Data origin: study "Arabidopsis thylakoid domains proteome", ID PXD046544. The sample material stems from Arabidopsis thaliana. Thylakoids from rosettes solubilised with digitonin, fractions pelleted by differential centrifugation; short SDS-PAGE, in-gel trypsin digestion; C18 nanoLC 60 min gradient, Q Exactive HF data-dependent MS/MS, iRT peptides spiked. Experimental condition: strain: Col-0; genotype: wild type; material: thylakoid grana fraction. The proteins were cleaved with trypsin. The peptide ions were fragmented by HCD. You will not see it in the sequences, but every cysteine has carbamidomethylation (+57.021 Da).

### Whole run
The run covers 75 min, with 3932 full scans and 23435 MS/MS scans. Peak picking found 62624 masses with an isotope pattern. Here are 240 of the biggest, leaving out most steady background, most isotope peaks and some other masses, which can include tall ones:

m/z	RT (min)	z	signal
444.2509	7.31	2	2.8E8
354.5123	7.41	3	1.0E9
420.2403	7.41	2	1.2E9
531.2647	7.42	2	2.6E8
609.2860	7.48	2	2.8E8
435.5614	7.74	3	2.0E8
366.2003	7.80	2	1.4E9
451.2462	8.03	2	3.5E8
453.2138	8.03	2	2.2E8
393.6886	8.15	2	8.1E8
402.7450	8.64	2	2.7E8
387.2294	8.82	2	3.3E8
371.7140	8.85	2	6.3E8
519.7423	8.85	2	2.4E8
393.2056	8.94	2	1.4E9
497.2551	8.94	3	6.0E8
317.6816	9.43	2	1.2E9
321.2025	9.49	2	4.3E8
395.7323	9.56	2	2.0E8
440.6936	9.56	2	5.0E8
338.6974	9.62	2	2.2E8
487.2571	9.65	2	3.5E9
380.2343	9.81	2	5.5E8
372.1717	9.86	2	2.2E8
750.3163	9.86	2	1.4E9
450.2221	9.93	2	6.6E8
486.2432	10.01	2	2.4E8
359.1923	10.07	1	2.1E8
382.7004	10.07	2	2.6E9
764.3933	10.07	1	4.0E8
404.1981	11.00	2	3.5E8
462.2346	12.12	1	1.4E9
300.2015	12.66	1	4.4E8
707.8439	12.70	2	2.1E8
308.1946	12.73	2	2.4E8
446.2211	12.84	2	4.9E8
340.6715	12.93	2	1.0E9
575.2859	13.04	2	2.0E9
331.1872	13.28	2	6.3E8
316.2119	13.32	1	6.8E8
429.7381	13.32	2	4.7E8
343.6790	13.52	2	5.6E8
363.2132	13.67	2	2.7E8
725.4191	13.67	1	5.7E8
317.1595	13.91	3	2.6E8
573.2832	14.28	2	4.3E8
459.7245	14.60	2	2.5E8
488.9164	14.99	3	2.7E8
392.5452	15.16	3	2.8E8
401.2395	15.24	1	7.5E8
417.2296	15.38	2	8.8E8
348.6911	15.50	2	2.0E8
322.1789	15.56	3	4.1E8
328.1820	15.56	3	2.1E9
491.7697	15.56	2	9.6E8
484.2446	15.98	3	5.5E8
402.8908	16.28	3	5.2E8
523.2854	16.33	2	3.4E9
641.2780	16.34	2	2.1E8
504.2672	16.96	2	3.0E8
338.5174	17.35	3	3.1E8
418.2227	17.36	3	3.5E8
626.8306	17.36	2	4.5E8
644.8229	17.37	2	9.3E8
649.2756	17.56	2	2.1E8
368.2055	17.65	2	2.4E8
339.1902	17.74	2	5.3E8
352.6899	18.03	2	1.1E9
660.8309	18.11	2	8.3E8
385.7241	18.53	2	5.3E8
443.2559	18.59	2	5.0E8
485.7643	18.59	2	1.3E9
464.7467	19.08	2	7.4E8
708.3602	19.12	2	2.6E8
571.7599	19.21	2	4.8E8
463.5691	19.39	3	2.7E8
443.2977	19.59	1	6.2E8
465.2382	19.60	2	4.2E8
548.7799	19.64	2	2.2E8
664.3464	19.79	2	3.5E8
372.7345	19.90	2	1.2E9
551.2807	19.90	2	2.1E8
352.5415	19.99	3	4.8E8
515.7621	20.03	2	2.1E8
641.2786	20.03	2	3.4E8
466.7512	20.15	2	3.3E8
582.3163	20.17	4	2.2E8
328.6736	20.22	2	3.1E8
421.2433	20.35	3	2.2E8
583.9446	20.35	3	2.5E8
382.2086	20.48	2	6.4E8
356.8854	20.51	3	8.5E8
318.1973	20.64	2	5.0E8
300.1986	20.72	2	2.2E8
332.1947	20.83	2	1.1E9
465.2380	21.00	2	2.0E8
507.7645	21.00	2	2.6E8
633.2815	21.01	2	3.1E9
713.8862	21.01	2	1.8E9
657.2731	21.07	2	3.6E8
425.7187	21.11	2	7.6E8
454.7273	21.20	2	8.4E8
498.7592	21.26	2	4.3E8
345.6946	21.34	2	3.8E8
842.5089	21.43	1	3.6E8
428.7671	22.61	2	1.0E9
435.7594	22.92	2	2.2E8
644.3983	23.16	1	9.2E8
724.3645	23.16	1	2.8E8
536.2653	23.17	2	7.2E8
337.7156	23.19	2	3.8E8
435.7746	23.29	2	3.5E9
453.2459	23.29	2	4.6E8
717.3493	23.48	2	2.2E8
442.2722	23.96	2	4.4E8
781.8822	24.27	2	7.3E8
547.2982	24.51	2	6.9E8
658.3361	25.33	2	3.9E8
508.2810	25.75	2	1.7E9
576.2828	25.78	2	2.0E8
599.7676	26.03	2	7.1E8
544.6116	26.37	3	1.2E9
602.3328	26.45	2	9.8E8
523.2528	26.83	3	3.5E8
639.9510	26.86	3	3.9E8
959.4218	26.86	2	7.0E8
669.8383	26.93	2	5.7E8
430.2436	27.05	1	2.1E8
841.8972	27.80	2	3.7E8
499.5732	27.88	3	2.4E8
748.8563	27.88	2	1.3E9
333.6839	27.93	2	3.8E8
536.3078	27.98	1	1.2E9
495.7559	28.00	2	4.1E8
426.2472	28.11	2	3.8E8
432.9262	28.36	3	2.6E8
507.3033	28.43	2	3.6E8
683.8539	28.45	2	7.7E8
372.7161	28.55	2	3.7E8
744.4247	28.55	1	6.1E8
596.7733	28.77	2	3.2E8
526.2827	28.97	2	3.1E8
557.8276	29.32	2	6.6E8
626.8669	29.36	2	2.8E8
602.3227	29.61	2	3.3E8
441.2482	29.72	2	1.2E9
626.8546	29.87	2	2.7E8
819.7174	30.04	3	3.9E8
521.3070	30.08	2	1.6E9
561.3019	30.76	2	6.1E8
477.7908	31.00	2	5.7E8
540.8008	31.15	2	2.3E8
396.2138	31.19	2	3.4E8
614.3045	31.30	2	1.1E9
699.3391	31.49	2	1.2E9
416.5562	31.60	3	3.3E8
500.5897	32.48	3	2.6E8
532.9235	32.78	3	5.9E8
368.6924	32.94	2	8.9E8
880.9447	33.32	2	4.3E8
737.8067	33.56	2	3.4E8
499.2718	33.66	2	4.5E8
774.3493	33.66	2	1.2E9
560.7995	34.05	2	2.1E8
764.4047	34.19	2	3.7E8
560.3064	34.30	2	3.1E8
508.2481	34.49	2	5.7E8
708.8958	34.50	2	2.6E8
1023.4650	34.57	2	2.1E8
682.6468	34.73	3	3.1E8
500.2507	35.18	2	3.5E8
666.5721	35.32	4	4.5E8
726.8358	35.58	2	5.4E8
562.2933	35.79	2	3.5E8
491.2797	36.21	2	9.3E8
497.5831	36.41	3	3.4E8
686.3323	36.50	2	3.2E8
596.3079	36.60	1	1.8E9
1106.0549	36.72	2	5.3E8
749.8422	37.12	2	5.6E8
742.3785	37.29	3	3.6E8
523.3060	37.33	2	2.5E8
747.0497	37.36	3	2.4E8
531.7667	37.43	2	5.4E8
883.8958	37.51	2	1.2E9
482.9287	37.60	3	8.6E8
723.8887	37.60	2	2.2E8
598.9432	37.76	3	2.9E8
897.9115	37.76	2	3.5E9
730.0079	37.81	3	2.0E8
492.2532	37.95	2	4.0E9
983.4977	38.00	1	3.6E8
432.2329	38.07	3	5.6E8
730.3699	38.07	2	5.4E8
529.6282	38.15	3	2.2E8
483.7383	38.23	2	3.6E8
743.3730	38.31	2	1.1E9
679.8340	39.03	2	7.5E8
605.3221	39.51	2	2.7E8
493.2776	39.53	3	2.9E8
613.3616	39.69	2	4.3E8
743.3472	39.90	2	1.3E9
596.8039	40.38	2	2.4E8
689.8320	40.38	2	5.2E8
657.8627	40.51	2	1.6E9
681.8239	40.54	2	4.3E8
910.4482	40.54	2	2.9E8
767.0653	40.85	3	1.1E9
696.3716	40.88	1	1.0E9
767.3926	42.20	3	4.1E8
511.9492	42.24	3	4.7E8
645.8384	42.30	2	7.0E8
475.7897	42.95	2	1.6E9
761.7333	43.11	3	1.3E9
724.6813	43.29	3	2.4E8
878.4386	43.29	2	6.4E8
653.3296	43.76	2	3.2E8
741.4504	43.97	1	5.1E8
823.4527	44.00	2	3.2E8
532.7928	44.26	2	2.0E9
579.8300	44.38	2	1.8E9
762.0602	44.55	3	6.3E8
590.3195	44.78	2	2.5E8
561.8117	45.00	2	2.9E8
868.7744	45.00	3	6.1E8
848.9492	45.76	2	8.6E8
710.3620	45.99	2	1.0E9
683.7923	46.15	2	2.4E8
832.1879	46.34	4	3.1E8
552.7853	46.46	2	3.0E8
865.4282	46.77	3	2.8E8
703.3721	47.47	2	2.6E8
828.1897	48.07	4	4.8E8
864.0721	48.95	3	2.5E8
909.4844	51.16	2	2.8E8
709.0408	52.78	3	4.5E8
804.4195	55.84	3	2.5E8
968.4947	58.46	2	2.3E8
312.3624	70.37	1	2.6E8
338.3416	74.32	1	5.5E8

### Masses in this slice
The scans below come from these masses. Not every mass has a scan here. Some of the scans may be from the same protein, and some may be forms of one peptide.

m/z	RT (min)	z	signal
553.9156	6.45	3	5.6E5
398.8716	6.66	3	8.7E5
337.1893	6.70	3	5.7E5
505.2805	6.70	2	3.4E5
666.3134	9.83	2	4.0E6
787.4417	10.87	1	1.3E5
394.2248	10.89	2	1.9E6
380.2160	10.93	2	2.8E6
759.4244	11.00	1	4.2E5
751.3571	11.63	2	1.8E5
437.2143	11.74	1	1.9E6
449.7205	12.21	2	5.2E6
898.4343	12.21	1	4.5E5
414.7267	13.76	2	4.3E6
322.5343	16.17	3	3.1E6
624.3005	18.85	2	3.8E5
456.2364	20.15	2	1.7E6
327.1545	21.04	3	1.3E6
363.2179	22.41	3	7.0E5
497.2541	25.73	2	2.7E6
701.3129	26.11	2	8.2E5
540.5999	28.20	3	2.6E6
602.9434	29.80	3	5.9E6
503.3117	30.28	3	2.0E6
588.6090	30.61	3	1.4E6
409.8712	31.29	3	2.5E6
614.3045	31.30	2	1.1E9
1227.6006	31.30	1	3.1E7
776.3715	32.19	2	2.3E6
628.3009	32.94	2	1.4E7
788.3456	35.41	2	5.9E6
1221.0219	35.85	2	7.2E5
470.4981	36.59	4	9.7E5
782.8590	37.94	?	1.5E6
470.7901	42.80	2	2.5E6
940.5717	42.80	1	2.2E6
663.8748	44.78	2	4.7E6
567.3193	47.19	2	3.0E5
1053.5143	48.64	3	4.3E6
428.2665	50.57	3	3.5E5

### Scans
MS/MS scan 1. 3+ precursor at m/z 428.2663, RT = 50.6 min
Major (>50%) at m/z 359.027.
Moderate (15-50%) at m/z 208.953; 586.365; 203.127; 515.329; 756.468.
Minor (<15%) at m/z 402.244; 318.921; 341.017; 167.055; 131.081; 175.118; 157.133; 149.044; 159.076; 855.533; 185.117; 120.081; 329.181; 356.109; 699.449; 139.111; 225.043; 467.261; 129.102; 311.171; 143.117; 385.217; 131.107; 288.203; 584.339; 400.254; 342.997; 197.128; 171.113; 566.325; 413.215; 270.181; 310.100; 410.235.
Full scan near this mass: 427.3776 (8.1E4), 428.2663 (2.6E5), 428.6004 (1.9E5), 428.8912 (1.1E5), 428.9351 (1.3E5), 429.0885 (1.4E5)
Putative peptide: SALGVVGLALNLR
Probability: 0.99
Protein: Photosystem II D2 protein (psbD, P56761)
Peaks accounted for:
y1	175.118
y2	288.203
y3	402.244
y4	515.329
y5	586.365
y6	699.449
y7	756.468
y8	855.533
b2	159.076
b4	329.181
b7	584.339
y3-NH3	385.217
b4-H2O	311.171
b5-H2O	410.235
b7-H2O	566.325
a2	131.081
int LGV	270.181

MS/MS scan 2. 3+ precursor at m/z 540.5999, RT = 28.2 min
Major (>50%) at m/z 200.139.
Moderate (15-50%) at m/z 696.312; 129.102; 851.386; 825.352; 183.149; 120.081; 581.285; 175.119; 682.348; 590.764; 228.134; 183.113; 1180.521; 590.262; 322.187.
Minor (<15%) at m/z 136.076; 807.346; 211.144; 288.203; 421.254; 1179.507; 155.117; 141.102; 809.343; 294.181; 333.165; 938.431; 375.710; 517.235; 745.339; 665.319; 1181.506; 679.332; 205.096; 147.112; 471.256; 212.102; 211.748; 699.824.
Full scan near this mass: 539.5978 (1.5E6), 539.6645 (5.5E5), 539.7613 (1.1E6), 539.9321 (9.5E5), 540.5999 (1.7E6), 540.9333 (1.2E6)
Putative peptide: IKDNPNIEDCVFR
Probability: 0.99
Protein: Peptidyl-prolyl cis-trans isomerase CYP38, chloroplastic (CYP38, Q9SSA5)
Peaks accounted for:
y1	175.119
y2	322.187
y3	421.254
y4	581.285
y5	696.312
y6	825.352
y7	938.431
b4	471.256
b6	682.348
y6-H2O	807.346
y12-NH3^2	745.339
b6-NH3	665.319
b6-NH3^2	333.165
imm. F	120.081

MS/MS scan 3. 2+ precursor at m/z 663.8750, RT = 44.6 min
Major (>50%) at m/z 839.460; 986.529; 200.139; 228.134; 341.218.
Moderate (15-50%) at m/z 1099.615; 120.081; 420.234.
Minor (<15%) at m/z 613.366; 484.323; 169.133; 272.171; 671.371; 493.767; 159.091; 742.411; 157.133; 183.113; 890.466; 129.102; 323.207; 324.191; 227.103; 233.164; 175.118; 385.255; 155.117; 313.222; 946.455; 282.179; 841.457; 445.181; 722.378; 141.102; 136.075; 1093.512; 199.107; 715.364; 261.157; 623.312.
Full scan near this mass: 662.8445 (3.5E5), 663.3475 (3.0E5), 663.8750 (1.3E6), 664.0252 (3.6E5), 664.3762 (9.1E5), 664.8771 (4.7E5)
Putative peptide: NLIFPEEVLPR
Probability: 0.99
Protein: Photosystem II D2 protein (psbD, P56761)
Peaks accounted for:
y1	175.118
y2	272.171
y3	385.255
y4	484.323
y5	613.366
y6	742.411
y7	839.460
y7^2	420.234
y8	986.529
y8^2	493.767
y9	1099.615
b2	228.134
b3	341.218
b3-H2O	323.207
b3-NH3	324.191
a2	200.139
a3	313.222
int PE-CO	199.107
int PE	227.103
int IF-CO	233.164
int IF	261.157
imm. F	120.081

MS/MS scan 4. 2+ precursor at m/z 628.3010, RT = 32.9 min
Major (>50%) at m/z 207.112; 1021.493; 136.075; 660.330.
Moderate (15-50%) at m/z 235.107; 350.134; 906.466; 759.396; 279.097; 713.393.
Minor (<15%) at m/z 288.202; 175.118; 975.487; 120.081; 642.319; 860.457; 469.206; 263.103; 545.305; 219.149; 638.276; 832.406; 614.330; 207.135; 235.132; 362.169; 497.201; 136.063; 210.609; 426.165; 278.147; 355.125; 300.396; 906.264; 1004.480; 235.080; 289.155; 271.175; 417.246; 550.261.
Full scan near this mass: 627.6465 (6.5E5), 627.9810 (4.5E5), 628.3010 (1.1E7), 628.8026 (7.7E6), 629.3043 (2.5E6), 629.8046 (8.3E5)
Putative peptide: AYDFVS[Formyl]QEIR
Probability: 0.90
Protein: Photosystem II D2 protein (psbD, P56761)
Peaks accounted for:
y1	175.118
y2	288.202
y3	417.246
y4	545.305
y5	660.330
y6	759.396
y7	906.466
y8	1021.493
b2	235.107
b3	350.134
b4	497.201
y2-NH3	271.175
y5-H2O	642.319
a2	207.112
a4	469.206
int DF	263.103
int YD	279.097
int DFV	362.169
int YDF	426.165
imm. F	120.081
imm. Y	136.075

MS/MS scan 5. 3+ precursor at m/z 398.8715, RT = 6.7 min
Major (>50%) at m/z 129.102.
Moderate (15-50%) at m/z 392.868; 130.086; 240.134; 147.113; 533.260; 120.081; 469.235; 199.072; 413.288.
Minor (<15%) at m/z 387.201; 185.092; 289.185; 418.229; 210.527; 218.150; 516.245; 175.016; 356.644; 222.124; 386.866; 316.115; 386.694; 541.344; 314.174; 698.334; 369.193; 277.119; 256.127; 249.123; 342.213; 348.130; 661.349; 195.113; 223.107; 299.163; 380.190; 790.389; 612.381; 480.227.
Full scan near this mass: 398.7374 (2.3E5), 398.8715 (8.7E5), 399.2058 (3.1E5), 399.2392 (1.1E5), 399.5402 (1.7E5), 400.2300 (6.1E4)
Putative peptide: EKFEKDEAAK
Probability: 0.99
Protein: hypothetical protein (AT9943_LOCUS7996, A0A7G2ECP5)
Peaks accounted for:
y1	147.113
y2	218.150
y3	289.185
y4	418.229
y5	533.260
y6	661.349
y7	790.389
y8^2	469.235
y1-H2O	129.102
y1-NH3	130.086
y7-H2O^2	386.694
b2-H2O	240.134
b3-H2O	387.201
b4-H2O	516.245
b6-H2O^2	380.190
b8-H2O^2	480.227
precursor-H2O^3	392.868
int FE-CO	249.123
int FE	277.119
int DEA	316.115
imm. F	120.081

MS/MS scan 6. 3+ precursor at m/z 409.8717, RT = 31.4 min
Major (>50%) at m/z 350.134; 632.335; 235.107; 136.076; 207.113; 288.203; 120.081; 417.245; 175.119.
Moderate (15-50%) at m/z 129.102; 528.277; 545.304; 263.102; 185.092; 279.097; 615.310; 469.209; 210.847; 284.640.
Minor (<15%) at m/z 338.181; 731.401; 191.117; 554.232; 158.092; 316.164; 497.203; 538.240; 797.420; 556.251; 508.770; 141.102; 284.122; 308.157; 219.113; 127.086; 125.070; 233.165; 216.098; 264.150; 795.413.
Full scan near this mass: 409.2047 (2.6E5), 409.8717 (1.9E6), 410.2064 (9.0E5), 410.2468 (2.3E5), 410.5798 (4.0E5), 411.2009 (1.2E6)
Compared with scan 4, the neutral mass is about 27.99 Da lighter. Shared peaks include that scan's b2, b3, b4, y1, y2, y3 and y4. Shifted by that mass: that scan's y5 to 632.335, y6 to 731.401.
Putative peptide: AYDFVSQEIR
Probability: 0.99
Protein: Photosystem II D2 protein (psbD, P56761)
Peaks accounted for:
y1	175.119
y2	288.203
y3	417.245
y4	545.304
y5	632.335
y6	731.401
b2	235.107
b3	350.134
b4	497.203
y1-NH3	158.092
y4-NH3	528.277
y4-H2O^2	264.150
y5-NH3	615.310
y5-NH3^2	308.157
a2	207.113
a4	469.209
int SQ	216.098
int DF	263.102
int YD	279.097
imm. F	120.081
imm. Y	136.076

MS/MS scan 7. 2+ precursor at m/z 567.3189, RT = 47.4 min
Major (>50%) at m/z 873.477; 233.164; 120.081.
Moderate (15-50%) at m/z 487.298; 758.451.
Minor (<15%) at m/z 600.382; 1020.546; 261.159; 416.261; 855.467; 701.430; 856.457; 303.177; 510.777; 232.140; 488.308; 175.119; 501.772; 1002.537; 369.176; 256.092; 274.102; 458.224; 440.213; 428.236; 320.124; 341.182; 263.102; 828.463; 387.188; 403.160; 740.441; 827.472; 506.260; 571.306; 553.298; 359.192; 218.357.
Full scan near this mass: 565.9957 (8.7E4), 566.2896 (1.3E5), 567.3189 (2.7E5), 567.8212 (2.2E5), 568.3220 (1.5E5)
Putative peptide: LFDVERINK
Probability: 0.15
Competing matches: FLDVERINK - 0.10
Two adjacent residues could be the other way round.
Peaks accounted for (best match):
y6	758.451
y8	1020.546
y8^2	510.777
b2	261.159
b7	873.477
y6-H2O	740.441
y8-H2O	1002.537
y8-H2O^2	501.772
b7-H2O	855.467
b7-NH3	856.457
b7-H2O^2	428.236
a2	233.164
int FD	263.102
imm. F	120.081

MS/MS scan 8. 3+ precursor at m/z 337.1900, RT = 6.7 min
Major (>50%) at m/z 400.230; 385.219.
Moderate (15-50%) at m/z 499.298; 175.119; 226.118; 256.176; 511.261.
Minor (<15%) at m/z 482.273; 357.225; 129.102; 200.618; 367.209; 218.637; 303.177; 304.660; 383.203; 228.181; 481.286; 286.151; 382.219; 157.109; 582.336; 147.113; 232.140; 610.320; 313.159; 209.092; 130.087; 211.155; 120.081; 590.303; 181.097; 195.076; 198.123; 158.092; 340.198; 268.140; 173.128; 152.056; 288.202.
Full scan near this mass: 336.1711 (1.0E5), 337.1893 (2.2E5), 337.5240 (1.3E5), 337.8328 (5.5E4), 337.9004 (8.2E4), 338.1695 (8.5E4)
Putative peptide: RVEPQPQR
Probability: 0.99
Protein: Multiple organellar RNA editing factor 2, chloroplastic (MORF2, O22793)
Peaks accounted for:
y1	175.119
y2	303.177
y3	400.230
y3^2	200.618
b2	256.176
b3	385.219
b4	482.273
y1-H2O	157.109
y1-NH3	158.092
y2-NH3	286.151
y3-H2O	382.219
y3-NH3	383.203
y4-NH3	511.261
y5-NH3^2	304.660
b2-NH3^2	120.081
b3-H2O	367.209
a2	228.181
a3	357.225
int PQ-CO	198.123
int PQ	226.118

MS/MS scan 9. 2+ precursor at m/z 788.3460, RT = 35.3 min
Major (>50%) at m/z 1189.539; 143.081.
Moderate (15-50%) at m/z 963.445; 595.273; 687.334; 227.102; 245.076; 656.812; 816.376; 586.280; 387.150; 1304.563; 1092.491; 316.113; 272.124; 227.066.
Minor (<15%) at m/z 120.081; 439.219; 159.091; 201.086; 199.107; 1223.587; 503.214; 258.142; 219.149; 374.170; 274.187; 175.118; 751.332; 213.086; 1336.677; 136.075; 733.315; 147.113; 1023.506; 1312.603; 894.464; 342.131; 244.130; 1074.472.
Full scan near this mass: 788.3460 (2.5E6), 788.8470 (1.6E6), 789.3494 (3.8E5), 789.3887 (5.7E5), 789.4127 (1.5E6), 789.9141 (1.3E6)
Putative peptide: AAEDPEFETFYT[Formyl]K
Probability: 0.90
Protein: Photosystem II D2 protein (psbD, P56761)
Peaks accounted for:
y1	147.113
y3	439.219
y5	687.334
y6	816.376
y7	963.445
y8	1092.491
y9	1189.539
y9^2	595.273
y10	1304.563
b2	143.081
b3	272.124
b4	387.150
y2-H2O	258.142
y8-H2O	1074.472
a3	244.130
int PE-CO	199.107
int AE	201.086
int DP	213.086
int ED-H2O	227.066
int PE	227.102
int ED	245.076
int AED	316.113
int EDP	342.131
int PEF	374.170
int PEFE	503.214
int PEFETF	751.332
imm. F	120.081
imm. Y	136.075

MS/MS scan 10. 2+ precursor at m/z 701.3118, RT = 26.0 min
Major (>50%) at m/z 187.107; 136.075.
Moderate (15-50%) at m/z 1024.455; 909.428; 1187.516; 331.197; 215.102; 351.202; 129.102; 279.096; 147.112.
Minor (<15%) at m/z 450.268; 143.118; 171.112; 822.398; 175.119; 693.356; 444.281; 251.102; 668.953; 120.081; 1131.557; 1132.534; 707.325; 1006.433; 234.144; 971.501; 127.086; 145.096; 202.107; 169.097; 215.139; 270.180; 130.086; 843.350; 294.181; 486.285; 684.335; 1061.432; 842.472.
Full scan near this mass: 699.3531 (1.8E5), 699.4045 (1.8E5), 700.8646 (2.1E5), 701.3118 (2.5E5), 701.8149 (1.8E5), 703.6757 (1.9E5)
Putative peptide: DVYDSENEVGFK
Probability: 0.99
Protein: hypothetical protein (At3g22210, A0A654F9L2)
Peaks accounted for:
y1	147.112
y2	294.181
y3	351.202
y4	450.268
y6	693.356
y7	822.398
y8	909.428
y9	1024.455
y10	1187.516
b2	215.102
y1-H2O	129.102
y1-NH3	130.086
a2	187.107
int YD-CO	251.102
int YD	279.096
imm. F	120.081
imm. Y	136.075

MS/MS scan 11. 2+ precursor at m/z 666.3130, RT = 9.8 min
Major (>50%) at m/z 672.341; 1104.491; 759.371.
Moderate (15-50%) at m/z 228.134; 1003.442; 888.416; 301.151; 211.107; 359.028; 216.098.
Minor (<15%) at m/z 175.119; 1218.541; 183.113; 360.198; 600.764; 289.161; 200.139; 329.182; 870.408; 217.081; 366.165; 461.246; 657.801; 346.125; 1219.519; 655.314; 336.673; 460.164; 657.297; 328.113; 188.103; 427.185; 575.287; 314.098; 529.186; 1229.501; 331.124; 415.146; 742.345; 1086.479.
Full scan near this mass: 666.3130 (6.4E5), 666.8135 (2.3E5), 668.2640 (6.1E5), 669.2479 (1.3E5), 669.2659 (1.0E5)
Putative peptide: INTDESPNTANR
Probability: 0.99
Protein: Thioredoxin M4, chloroplastic (At3g15360, Q9SEU6)
Peaks accounted for:
y1	175.119
y2	289.161
y3	360.198
y4	461.246
y5	575.287
y6	672.341
y6^2	336.673
y7	759.371
y8	888.416
y9	1003.442
y10	1104.491
y11	1218.541
b2	228.134
b3	329.182
y6-NH3	655.314
y7-NH3	742.345
y8-H2O	870.408
y10-H2O	1086.479
y11-H2O^2	600.764
b2-NH3	211.107
b4-NH3	427.185
a2	200.139
precursor-NH3^2	657.801
int NT-CO	188.103
int NT	216.098
int TD	217.081
int TDE-H2O	328.113
int NTD	331.124
int TDE	346.125
int NTDE	460.164

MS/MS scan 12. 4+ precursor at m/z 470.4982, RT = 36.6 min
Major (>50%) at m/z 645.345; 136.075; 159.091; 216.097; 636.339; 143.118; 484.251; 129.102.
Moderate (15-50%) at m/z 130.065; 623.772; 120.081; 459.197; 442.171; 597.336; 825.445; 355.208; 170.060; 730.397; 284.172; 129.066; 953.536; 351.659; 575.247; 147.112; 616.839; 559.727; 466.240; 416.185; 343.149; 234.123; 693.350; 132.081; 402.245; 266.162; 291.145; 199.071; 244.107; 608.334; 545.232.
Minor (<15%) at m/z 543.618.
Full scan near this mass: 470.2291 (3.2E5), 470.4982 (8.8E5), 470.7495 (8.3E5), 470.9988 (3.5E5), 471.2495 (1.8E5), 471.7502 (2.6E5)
Putative peptide: no reliable match

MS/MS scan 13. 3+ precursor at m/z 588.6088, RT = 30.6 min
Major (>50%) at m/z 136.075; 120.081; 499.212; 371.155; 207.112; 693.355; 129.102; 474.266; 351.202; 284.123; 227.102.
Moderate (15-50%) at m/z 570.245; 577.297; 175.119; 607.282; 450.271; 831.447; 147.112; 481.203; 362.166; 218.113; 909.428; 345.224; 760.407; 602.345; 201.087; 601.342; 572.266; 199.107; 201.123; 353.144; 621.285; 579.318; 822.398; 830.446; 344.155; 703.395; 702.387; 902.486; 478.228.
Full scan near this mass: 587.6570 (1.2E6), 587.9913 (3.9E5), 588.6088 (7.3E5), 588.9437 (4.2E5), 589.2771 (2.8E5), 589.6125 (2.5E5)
Compared with scan 10, the neutral mass is about 362.20 Da heavier. Recurring here: scan 10's y1, y3, y4, y6, y7 and y8. Shifted by that mass: that scan's b2 to 577.297 (b5 here).
Putative peptide: SFKDVYDSENEVGFK
Probability: 0.99
Protein: hypothetical protein (At3g22210, A0A654F9L2)
Peaks accounted for:
y1	147.112
y3	351.202
y4	450.271
y5	579.318
y6	693.355
y7	822.398
y8	909.428
b4	478.228
b5	577.297
y1-H2O	129.102
a2	207.112
imm. F	120.081
imm. Y	136.075

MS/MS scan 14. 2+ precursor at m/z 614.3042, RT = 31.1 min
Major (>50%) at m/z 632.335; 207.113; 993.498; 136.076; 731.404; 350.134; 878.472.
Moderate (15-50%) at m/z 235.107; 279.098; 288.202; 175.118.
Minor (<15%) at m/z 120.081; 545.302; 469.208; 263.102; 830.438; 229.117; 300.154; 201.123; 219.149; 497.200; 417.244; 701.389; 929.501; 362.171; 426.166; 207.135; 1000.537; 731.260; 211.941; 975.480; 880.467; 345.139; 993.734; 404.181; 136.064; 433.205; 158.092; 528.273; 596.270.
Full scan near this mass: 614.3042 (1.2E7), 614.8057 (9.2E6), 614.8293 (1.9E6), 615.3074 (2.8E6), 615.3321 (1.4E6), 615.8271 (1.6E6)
The same neutral mass as scan 6, in a different charge state and at about the same time. Shared peaks include scan 6's b3, b4, y1, y2, y3, y4, y5 and y6.
Putative peptide: AYDFVSQEIR
Probability: 0.99
Protein: Photosystem II D2 protein (psbD, P56761)
Peaks accounted for:
y1	175.118
y2	288.202
y3	417.244
y4	545.302
y5	632.335
y6	731.404
y7	878.472
y8	993.498
b2	235.107
b3	350.134
b4	497.200
b5	596.270
y1-NH3	158.092
y4-NH3	528.273
y8-H2O	975.480
a2	207.113
a4	469.208
int DF	263.102
int YD	279.098
int SQE	345.139
int DFV	362.171
int YDF	426.166
imm. F	120.081
imm. Y	136.076
Further peaks fit a co-eluting peptide: DLAVEGNEIIR (2+), giving b2 229.117, b3 300.154, y6 701.389, y7 830.438, y8 929.501, y9 1000.537

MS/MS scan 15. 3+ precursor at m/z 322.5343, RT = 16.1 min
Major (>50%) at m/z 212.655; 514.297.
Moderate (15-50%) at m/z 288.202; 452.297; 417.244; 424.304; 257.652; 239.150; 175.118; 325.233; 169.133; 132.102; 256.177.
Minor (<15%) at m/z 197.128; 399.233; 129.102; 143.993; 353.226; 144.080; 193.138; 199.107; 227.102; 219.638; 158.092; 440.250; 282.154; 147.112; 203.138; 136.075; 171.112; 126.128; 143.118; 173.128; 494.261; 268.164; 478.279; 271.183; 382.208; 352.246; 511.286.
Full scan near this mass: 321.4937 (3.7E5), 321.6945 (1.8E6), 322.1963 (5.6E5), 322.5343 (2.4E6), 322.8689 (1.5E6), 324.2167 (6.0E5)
Putative peptide: VRPVPEIR
Probability: 0.99
Protein: Large ribosomal subunit protein bL19cz (At4g17560, Q8W463)
Peaks accounted for:
y1	175.118
y2	288.202
y3	417.244
y4	514.297
y4^2	257.652
b2	256.177
b3	353.226
b4	452.297
y1-NH3	158.092
y3-H2O	399.233
b2-NH3	239.150
a3	325.233
a4	424.304
int PV-CO	169.133
int PV	197.128
int PE-CO	199.107
int PE	227.102

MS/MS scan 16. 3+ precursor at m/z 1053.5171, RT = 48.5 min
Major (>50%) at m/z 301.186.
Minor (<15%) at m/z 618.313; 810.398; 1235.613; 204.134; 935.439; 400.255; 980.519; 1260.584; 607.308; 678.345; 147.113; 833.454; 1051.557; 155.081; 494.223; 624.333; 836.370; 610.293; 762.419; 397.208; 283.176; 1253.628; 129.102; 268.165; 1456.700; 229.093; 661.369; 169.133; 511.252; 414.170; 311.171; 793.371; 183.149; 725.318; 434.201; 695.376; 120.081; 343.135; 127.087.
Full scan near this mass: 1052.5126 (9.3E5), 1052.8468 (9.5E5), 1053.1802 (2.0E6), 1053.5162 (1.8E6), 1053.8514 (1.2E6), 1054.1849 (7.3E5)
Putative peptide: unassigned

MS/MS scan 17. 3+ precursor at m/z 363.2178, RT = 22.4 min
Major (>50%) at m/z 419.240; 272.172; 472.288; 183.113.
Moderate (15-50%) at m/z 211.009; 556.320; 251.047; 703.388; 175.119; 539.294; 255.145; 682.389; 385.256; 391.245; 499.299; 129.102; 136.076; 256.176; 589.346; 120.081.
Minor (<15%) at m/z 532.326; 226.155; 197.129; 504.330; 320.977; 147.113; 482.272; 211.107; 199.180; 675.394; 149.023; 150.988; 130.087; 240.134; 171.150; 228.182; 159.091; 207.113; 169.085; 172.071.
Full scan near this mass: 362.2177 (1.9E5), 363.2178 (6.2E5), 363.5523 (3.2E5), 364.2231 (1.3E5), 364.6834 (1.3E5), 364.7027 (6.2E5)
Putative peptide: RVYIGNIPR
Probability: 0.99
Protein: Small ribosomal subunit protein cS22 (PSRP2, Q8VYM4)
Peaks accounted for:
y1	175.119
y2	272.172
y3	385.256
y4	499.299
y5	556.320
b2	256.176
b3	419.240
b4	532.326
b5	589.346
b6	703.388
y2-NH3	255.145
y4-NH3	482.272
y5-NH3	539.294
b2-NH3^2	120.081
a2	228.182
a3	391.245
a4	504.330
a6	675.394
int GN	172.071
imm. Y	136.076

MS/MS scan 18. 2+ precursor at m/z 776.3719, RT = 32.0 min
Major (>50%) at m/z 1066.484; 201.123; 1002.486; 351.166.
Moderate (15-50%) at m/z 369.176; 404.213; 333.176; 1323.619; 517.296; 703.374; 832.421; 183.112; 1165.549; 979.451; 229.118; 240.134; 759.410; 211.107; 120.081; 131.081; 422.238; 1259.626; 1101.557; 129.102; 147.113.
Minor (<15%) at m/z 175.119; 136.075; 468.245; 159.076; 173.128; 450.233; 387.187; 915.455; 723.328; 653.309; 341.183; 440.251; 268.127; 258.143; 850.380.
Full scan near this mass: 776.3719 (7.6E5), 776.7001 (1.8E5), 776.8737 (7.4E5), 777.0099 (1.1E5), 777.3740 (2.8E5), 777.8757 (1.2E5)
Putative peptide: EVGTVSM[Oxidation]EWLAGEK
Probability: 0.99
Protein: Protein MAINTENANCE OF PSII UNDER HIGH LIGHT 1 (MPH1, Q9FL44)
Peaks accounted for:
y1	147.113
y3	333.176
y4	404.213
y5	517.296
y6	703.374
y7	832.421
y8	979.451
y9	1066.484
y10	1165.549
y12	1323.619
b2	229.118
b4	387.187
y1-H2O	129.102
y8-CH4SO	915.455
y9-CH4SO	1002.486
y10-CH4SO	1101.557
y12-CH4SO	1259.626
y12-H2O^2	653.309
b2-H2O	211.107
b3-H2O	268.127
b4-H2O	369.176
b5-H2O	468.245
a2	201.123
a3	258.143
int GT-CO	131.081
int GT	159.076

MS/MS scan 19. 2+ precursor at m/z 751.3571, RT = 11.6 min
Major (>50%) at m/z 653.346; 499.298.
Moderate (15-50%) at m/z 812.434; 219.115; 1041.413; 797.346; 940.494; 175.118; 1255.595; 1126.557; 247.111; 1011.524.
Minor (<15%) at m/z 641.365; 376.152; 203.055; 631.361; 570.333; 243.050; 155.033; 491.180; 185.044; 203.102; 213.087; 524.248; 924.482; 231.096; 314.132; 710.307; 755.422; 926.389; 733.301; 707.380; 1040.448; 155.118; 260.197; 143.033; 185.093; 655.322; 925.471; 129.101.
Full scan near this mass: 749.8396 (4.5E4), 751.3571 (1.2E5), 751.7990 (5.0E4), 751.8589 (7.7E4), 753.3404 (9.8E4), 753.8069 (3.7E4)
Putative peptide: M[Oxidation]VEDAQGNAAPVQR
Probability: 0.99
Protein: Copper-transporting ATPase PAA2, chloroplastic (PAA2, B9DFX7)
Peaks accounted for:
y1	175.118
y4	499.298
y5	570.333
y6	641.365
y8	812.434
y9	940.494
y10	1011.524
y11	1126.557
y12	1255.595
b2	247.111
b3	376.152
b4	491.180
b8-CH4SO	797.346
a2	219.115

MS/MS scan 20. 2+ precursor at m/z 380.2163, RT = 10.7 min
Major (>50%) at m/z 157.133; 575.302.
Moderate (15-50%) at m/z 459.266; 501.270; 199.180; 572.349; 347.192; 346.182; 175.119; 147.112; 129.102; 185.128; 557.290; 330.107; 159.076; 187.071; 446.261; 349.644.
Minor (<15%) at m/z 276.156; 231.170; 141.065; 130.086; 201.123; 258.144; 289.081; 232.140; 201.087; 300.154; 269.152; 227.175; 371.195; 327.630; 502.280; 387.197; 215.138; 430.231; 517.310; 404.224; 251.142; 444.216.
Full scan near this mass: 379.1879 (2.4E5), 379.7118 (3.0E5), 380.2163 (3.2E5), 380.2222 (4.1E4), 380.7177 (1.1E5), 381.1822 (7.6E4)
Putative peptide: AIEVAEK
Probability: 0.95
Protein: Large ribosomal subunit protein bL19cz (At4g17560, Q8W463) (or a close relative)
Peaks accounted for:
y1	147.112
y2	276.156
y3	347.192
y4	446.261
y5	575.302
b2	185.128
y1-H2O	129.102
y1-NH3	130.086
y2-H2O	258.144
y5-H2O	557.290
a2	157.133
int EVA	300.154

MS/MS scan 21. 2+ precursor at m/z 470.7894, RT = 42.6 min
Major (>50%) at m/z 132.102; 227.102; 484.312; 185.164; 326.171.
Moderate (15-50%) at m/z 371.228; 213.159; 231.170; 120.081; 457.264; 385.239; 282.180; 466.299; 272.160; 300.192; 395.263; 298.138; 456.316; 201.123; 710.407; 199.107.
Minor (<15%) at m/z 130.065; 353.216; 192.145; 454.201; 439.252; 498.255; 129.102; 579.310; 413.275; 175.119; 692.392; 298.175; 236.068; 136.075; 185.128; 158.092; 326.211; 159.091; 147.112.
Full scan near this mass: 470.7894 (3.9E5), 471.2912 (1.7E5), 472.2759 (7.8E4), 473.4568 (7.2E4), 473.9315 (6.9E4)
Putative peptide: IVSLAPEVL
Probability: 0.99
Protein: Large ribosomal subunit protein uL14c (rpl14, P56792)
Peaks accounted for:
y1	132.102
y2	231.170
y4	457.264
b2	213.159
b3	300.192
b4	413.275
b5	484.312
b7	710.407
y4-H2O	439.252
b3-H2O	282.180
b4-H2O	395.263
b5-H2O	466.299
b7-H2O	692.392
a2	185.164
a5	456.316
int LA	185.128
int PE-CO	199.107
int SL	201.123
int PE	227.102
int SLA	272.160
int APE	298.138
int PEV	326.171
int VSLA	371.228

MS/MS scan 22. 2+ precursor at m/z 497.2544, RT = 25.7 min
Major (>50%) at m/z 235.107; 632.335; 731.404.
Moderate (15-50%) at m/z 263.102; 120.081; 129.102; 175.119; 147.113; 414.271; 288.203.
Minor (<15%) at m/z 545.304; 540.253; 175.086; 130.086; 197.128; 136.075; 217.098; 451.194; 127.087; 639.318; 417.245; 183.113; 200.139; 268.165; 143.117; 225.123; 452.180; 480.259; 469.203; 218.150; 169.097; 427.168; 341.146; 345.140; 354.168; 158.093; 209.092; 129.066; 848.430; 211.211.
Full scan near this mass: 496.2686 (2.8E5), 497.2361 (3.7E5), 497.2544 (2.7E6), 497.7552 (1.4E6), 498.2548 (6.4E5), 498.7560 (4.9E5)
Compared with scan 6, the neutral mass is about 234.10 Da lighter. Shared peaks include scan 6's y1, y2, y3, y4, y5 and y6. Moved by the same mass: that scan's b4 to 263.102 (b2 here).
Putative peptide: DFVSQEIR
Probability: 0.99
Protein: Photosystem II D2 protein (psbD, P56761)
Peaks accounted for:
y1	175.119
y2	288.203
y3	417.245
y4	545.304
y5	632.335
y6	731.404
b2	263.102
y1-NH3	158.093
a2	235.107
int SQE	345.140
imm. F	120.081

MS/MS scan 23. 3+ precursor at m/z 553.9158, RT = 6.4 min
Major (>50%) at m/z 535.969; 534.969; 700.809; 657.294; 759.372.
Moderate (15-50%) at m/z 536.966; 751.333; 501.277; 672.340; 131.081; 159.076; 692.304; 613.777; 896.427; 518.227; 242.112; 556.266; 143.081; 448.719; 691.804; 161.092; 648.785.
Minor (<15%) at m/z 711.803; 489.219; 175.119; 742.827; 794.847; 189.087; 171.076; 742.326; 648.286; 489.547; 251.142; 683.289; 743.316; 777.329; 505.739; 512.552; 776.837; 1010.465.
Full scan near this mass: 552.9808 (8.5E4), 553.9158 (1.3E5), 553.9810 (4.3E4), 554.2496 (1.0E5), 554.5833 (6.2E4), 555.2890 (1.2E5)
Putative peptide: ASTSSDTNHSGNPTQR
Probability: 0.99
Protein: Pentatricopeptide repeat-containing protein At1g74850, chloroplastic (PTAC2, Q9S7Q2)
Peaks accounted for:
y1	175.119
y4	501.277
y4^2	251.142
y6	672.340
y7	759.372
y8	896.427
y8^2	448.719
y9	1010.465
y9^2	505.739
y10^2	556.266
y11^2	613.777
y12^2	657.294
y13^2	700.809
y14^2	751.333
y15^2	794.847
b2	159.076
b15^2	743.316
y12-H2O^2	648.286
y12-NH3^2	648.785
y13-H2O^2	691.804
y14-H2O^2	742.326
y14-NH3^2	742.827
b3-H2O	242.112
a2	131.081
int ST-CO	161.092
int ST-H2O	171.076
int ST	189.087
y13-H2O^2 13C	692.304

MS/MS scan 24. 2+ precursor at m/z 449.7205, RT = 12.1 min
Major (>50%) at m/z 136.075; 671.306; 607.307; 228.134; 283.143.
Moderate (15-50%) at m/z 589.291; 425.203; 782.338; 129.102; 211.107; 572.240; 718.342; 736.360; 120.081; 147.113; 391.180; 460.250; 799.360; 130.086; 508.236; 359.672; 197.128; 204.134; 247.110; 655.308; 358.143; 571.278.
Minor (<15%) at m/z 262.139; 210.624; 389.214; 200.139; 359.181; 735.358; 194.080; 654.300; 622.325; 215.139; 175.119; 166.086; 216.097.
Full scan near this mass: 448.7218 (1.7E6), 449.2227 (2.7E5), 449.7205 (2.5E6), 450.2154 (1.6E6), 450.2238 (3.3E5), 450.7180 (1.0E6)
Putative peptide: VQVM[Oxidation]YDK
Probability: 0.99
Protein: Small ribosomal subunit protein cS22 (PSRP2, Q8VYM4)
Peaks accounted for:
y1	147.113
y2	262.139
y3	425.203
y4	572.240
y5	671.306
y6	799.360
b2	228.134
y1-H2O	129.102
y1-NH3	130.086
y4-CH4SO	508.236
y5-CH4SO	607.307
y6-NH3	782.338
y6-H2O^2	391.180
b2-NH3	211.107
a2	200.139
int VM[Oxidation]	247.110
imm. Y	136.075

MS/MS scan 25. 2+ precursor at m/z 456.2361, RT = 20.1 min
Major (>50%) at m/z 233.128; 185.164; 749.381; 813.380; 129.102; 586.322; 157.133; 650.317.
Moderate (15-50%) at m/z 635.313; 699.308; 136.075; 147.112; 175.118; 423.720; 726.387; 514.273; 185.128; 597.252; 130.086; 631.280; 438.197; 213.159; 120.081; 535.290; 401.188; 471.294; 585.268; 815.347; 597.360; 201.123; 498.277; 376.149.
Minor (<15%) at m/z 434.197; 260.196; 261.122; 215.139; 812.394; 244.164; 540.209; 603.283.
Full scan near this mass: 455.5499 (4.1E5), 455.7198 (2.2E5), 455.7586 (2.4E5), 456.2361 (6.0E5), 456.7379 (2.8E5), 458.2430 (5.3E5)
Putative peptide: VLNFSM[Oxidation]GK
Probability: 0.99
Protein: NAD(P)H-quinone oxidoreductase subunit M, chloroplastic (ndhM, Q2V2S7)
Peaks accounted for:
y1	147.112
y4	438.197
y5	585.268
y6	699.308
y7	812.394
b2	213.159
y1-H2O	129.102
y1-NH3	130.086
y6-CH4SO	635.313
a2	185.164
imm. F	120.081

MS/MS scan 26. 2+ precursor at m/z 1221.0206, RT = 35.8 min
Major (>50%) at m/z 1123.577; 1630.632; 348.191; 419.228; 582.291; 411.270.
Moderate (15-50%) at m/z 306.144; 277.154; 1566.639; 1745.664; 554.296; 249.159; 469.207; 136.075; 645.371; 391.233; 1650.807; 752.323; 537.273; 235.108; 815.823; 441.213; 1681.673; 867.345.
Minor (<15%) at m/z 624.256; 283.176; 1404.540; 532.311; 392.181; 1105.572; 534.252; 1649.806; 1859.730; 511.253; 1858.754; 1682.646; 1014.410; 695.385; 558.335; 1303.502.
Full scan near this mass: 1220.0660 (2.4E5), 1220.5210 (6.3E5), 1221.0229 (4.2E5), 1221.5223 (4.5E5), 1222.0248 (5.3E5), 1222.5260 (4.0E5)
Putative peptide: IYAAYIDPETCEFDQSQM[Oxidation]DK selected as M+1
Probability: 0.99
Protein: NAD(P)H-quinone oxidoreductase subunit M, chloroplastic (ndhM, Q2V2S7)
Peaks accounted for:
y5	624.256
y6	752.323
y7	867.345
y8	1014.410
y10	1303.502
y11	1404.540
y13	1630.632
y13^2	815.823
y14	1745.664
y15	1858.754
b2	277.154
b3	348.191
b4	419.228
b5	582.291
b6	695.385
y13-CH4SO	1566.639
a2	249.159
a4	391.233
a5	554.296
int YA	235.108
int YAA	306.144
int YID	392.181
int YAAY	469.207
imm. Y	136.075

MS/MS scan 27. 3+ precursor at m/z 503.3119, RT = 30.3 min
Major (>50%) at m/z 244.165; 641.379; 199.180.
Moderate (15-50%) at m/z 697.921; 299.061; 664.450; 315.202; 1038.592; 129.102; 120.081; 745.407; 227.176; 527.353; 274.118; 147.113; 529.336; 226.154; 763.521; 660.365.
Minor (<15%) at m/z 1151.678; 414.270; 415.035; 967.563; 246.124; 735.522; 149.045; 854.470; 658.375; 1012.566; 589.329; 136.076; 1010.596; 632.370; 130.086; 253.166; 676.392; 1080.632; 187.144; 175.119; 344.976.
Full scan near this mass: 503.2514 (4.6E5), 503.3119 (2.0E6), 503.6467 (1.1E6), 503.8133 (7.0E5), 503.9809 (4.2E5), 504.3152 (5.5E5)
Putative peptide: LLLRPAVSETIAPK
Probability: 0.99
Protein: Transmembrane protein (At2g04360, A0A178VPF6)
Peaks accounted for:
y1	147.113
y2	244.165
y3	315.202
y5	529.336
y6	658.375
y7	745.407
y10	1012.566
y12^2	641.379
y13^2	697.921
b2	227.176
b6	664.450
b7	763.521
b10	1080.632
y1-H2O	129.102
y1-NH3	130.086
y2-H2O	226.154
y12-H2O^2	632.370
a2	199.180
a7	735.522

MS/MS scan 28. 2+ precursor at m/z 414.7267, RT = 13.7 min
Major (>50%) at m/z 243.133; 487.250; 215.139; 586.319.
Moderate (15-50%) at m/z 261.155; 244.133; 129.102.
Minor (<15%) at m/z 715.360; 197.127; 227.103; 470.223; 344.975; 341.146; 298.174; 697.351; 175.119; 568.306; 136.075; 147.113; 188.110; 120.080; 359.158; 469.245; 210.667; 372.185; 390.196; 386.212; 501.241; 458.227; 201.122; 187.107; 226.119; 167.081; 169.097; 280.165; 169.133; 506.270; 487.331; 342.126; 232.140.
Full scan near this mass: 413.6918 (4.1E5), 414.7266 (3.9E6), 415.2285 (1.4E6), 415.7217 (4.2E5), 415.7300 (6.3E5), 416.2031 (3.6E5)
Putative peptide: LEVPENK
Probability: 0.99
Protein: Large ribosomal subunit protein bL19cz (At4g17560, Q8W463) (or a close relative)
Peaks accounted for:
y1	147.113
y2	261.155
y3	390.196
y4	487.250
y5	586.319
y6	715.360
b2	243.133
y1-H2O	129.102
y3-H2O	372.185
y4-H2O	469.245
y4-NH3	470.223
y6-H2O	697.351
a2	215.139
int VP-CO	169.133
int VP	197.127
int PE	227.103
int PEN	341.146

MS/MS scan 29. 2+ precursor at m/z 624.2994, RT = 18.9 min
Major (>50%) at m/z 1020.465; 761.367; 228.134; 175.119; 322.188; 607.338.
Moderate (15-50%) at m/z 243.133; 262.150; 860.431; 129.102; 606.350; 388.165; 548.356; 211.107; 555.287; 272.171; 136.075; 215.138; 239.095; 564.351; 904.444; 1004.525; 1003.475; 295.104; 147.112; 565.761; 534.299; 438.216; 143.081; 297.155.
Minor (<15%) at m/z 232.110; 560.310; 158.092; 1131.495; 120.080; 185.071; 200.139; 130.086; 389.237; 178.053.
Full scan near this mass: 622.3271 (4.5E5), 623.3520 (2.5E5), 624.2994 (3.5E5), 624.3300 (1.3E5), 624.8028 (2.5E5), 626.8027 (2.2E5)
Putative peptide: VQCVGAEDLEK
Probability: 0.99
Protein: Chloroplastic lipocalin (CHL, Q9STS7)
Peaks accounted for:
y1	147.112
y3	389.237
y7	761.367
y8	860.431
y9	1020.465
b2	228.134
b3	388.165
y1-H2O	129.102
y1-NH3	130.086
y10-NH3	1131.495
y10-H2O^2	565.761
b2-NH3	211.107
a2	200.139

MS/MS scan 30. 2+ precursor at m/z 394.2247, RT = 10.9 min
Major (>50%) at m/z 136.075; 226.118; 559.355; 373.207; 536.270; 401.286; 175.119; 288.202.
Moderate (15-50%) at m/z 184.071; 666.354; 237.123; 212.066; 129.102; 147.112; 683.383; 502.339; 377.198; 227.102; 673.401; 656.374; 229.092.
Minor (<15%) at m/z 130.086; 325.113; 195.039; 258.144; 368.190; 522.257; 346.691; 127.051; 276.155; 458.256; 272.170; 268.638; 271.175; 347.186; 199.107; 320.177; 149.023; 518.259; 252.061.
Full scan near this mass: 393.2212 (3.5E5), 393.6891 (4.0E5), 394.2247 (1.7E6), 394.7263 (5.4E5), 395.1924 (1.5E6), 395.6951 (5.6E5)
Putative peptide: NNGTIIR
Probability: 0.99
Protein: Large ribosomal subunit protein uL14c (rpl14, P56792)
Peaks accounted for:
y1	175.119
y2	288.202
y3	401.286
y5	559.355
y6	673.401
b2	229.092
y2-NH3	271.175
y6-NH3	656.374
b2-NH3	212.066

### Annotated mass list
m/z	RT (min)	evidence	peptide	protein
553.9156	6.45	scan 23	ASTSSDTNHSGNPTQR	PTAC2
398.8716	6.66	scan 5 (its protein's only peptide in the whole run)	EKFEKDEAAK	hypothetical protein (A0A7G2ECP5) (rests on one peptide)
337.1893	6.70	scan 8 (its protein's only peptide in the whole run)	RVEPQPQR	MORF2 (rests on one peptide)
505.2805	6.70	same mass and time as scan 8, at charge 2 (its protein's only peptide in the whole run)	RVEPQPQR	MORF2 (rests on one peptide)
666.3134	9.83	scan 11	INTDESPNTANR	At3g15360
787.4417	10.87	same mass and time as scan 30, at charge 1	NNGTIIR	rpl14
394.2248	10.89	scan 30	NNGTIIR	rpl14
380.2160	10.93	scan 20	AIEVAEK	At4g17560 (or a close relative)
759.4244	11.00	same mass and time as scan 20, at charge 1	AIEVAEK	At4g17560 (or a close relative)
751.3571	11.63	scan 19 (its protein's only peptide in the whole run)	M[Oxidation]VEDAQGNAAPVQR	PAA2 (rests on one peptide)
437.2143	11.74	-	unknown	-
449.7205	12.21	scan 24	VQVM[Oxidation]YDK	PSRP2
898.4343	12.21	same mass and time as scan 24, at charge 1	VQVM[Oxidation]YDK	PSRP2
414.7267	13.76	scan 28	LEVPENK	At4g17560 (or a close relative)
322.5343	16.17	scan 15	VRPVPEIR	At4g17560
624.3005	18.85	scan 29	VQCVGAEDLEK	CHL
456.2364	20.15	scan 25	VLNFSM[Oxidation]GK	ndhM
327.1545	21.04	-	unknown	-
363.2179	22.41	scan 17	RVYIGNIPR	PSRP2
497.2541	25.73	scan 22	DFVSQEIR	psbD
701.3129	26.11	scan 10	DVYDSENEVGFK	hypothetical protein (A0A654F9L2)
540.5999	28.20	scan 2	IKDNPNIEDCVFR	CYP38
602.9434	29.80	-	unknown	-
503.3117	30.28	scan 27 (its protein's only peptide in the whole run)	LLLRPAVSETIAPK	Transmembrane protein (A0A178VPF6) (rests on one peptide)
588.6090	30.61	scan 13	SFKDVYDSENEVGFK	hypothetical protein (A0A654F9L2)
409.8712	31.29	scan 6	AYDFVSQEIR	psbD
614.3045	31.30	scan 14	AYDFVSQEIR	psbD
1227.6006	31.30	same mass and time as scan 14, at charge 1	AYDFVSQEIR	psbD
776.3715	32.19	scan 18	EVGTVSM[Oxidation]EWLAGEK	MPH1
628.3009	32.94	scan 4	AYDFVS[Formyl]QEIR	psbD
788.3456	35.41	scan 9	AAEDPEFETFYT[Formyl]K	psbD
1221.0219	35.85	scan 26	IYAAYIDPETCEFDQSQM[Oxidation]DK selected as M+1	ndhM
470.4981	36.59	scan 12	unknown	-
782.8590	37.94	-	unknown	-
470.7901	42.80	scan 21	IVSLAPEVL	rpl14
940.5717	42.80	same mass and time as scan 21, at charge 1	IVSLAPEVL	rpl14
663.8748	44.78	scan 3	NLIFPEEVLPR	psbD
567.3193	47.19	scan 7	LFDVERINK (only a guess)	-
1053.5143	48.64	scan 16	unknown	-
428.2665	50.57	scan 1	SALGVVGLALNLR	psbD

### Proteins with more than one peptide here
- Scans 1, 3, 4, 6, 9, 14 and 22: 5 peptides of Photosystem II D2 protein (psbD, P56761). These scans cover residues 283-318 and 339-349 of its 353 residues.
- Scans 10 and 13: 2 peptides of hypothetical protein (At3g22210, A0A654F9L2). These scans cover residues 34-48 of its 69 residues.
- Scans 15, 20 and 28: 3 peptides of Large ribosomal subunit protein bL19cz (At4g17560, Q8W463). These scans cover residues 122-136 and 145-151 of its 225 residues. 2 of the peptides could also come from a close relative.
- Scans 17 and 24: 2 peptides of Small ribosomal subunit protein cS22 (PSRP2, Q8VYM4). These scans cover residues 77-85 and 105-111 of its 253 residues.
- Scans 21 and 30: 2 peptides of Large ribosomal subunit protein uL14c (rpl14, P56792). These scans cover residues 72-78 and 114-122 of its 122 residues.
- Scans 25 and 26: 2 peptides of NAD(P)H-quinone oxidoreductase subunit M, chloroplastic (ndhM, Q2V2S7). These scans cover residues 99-118 and 188-195 of its 217 residues.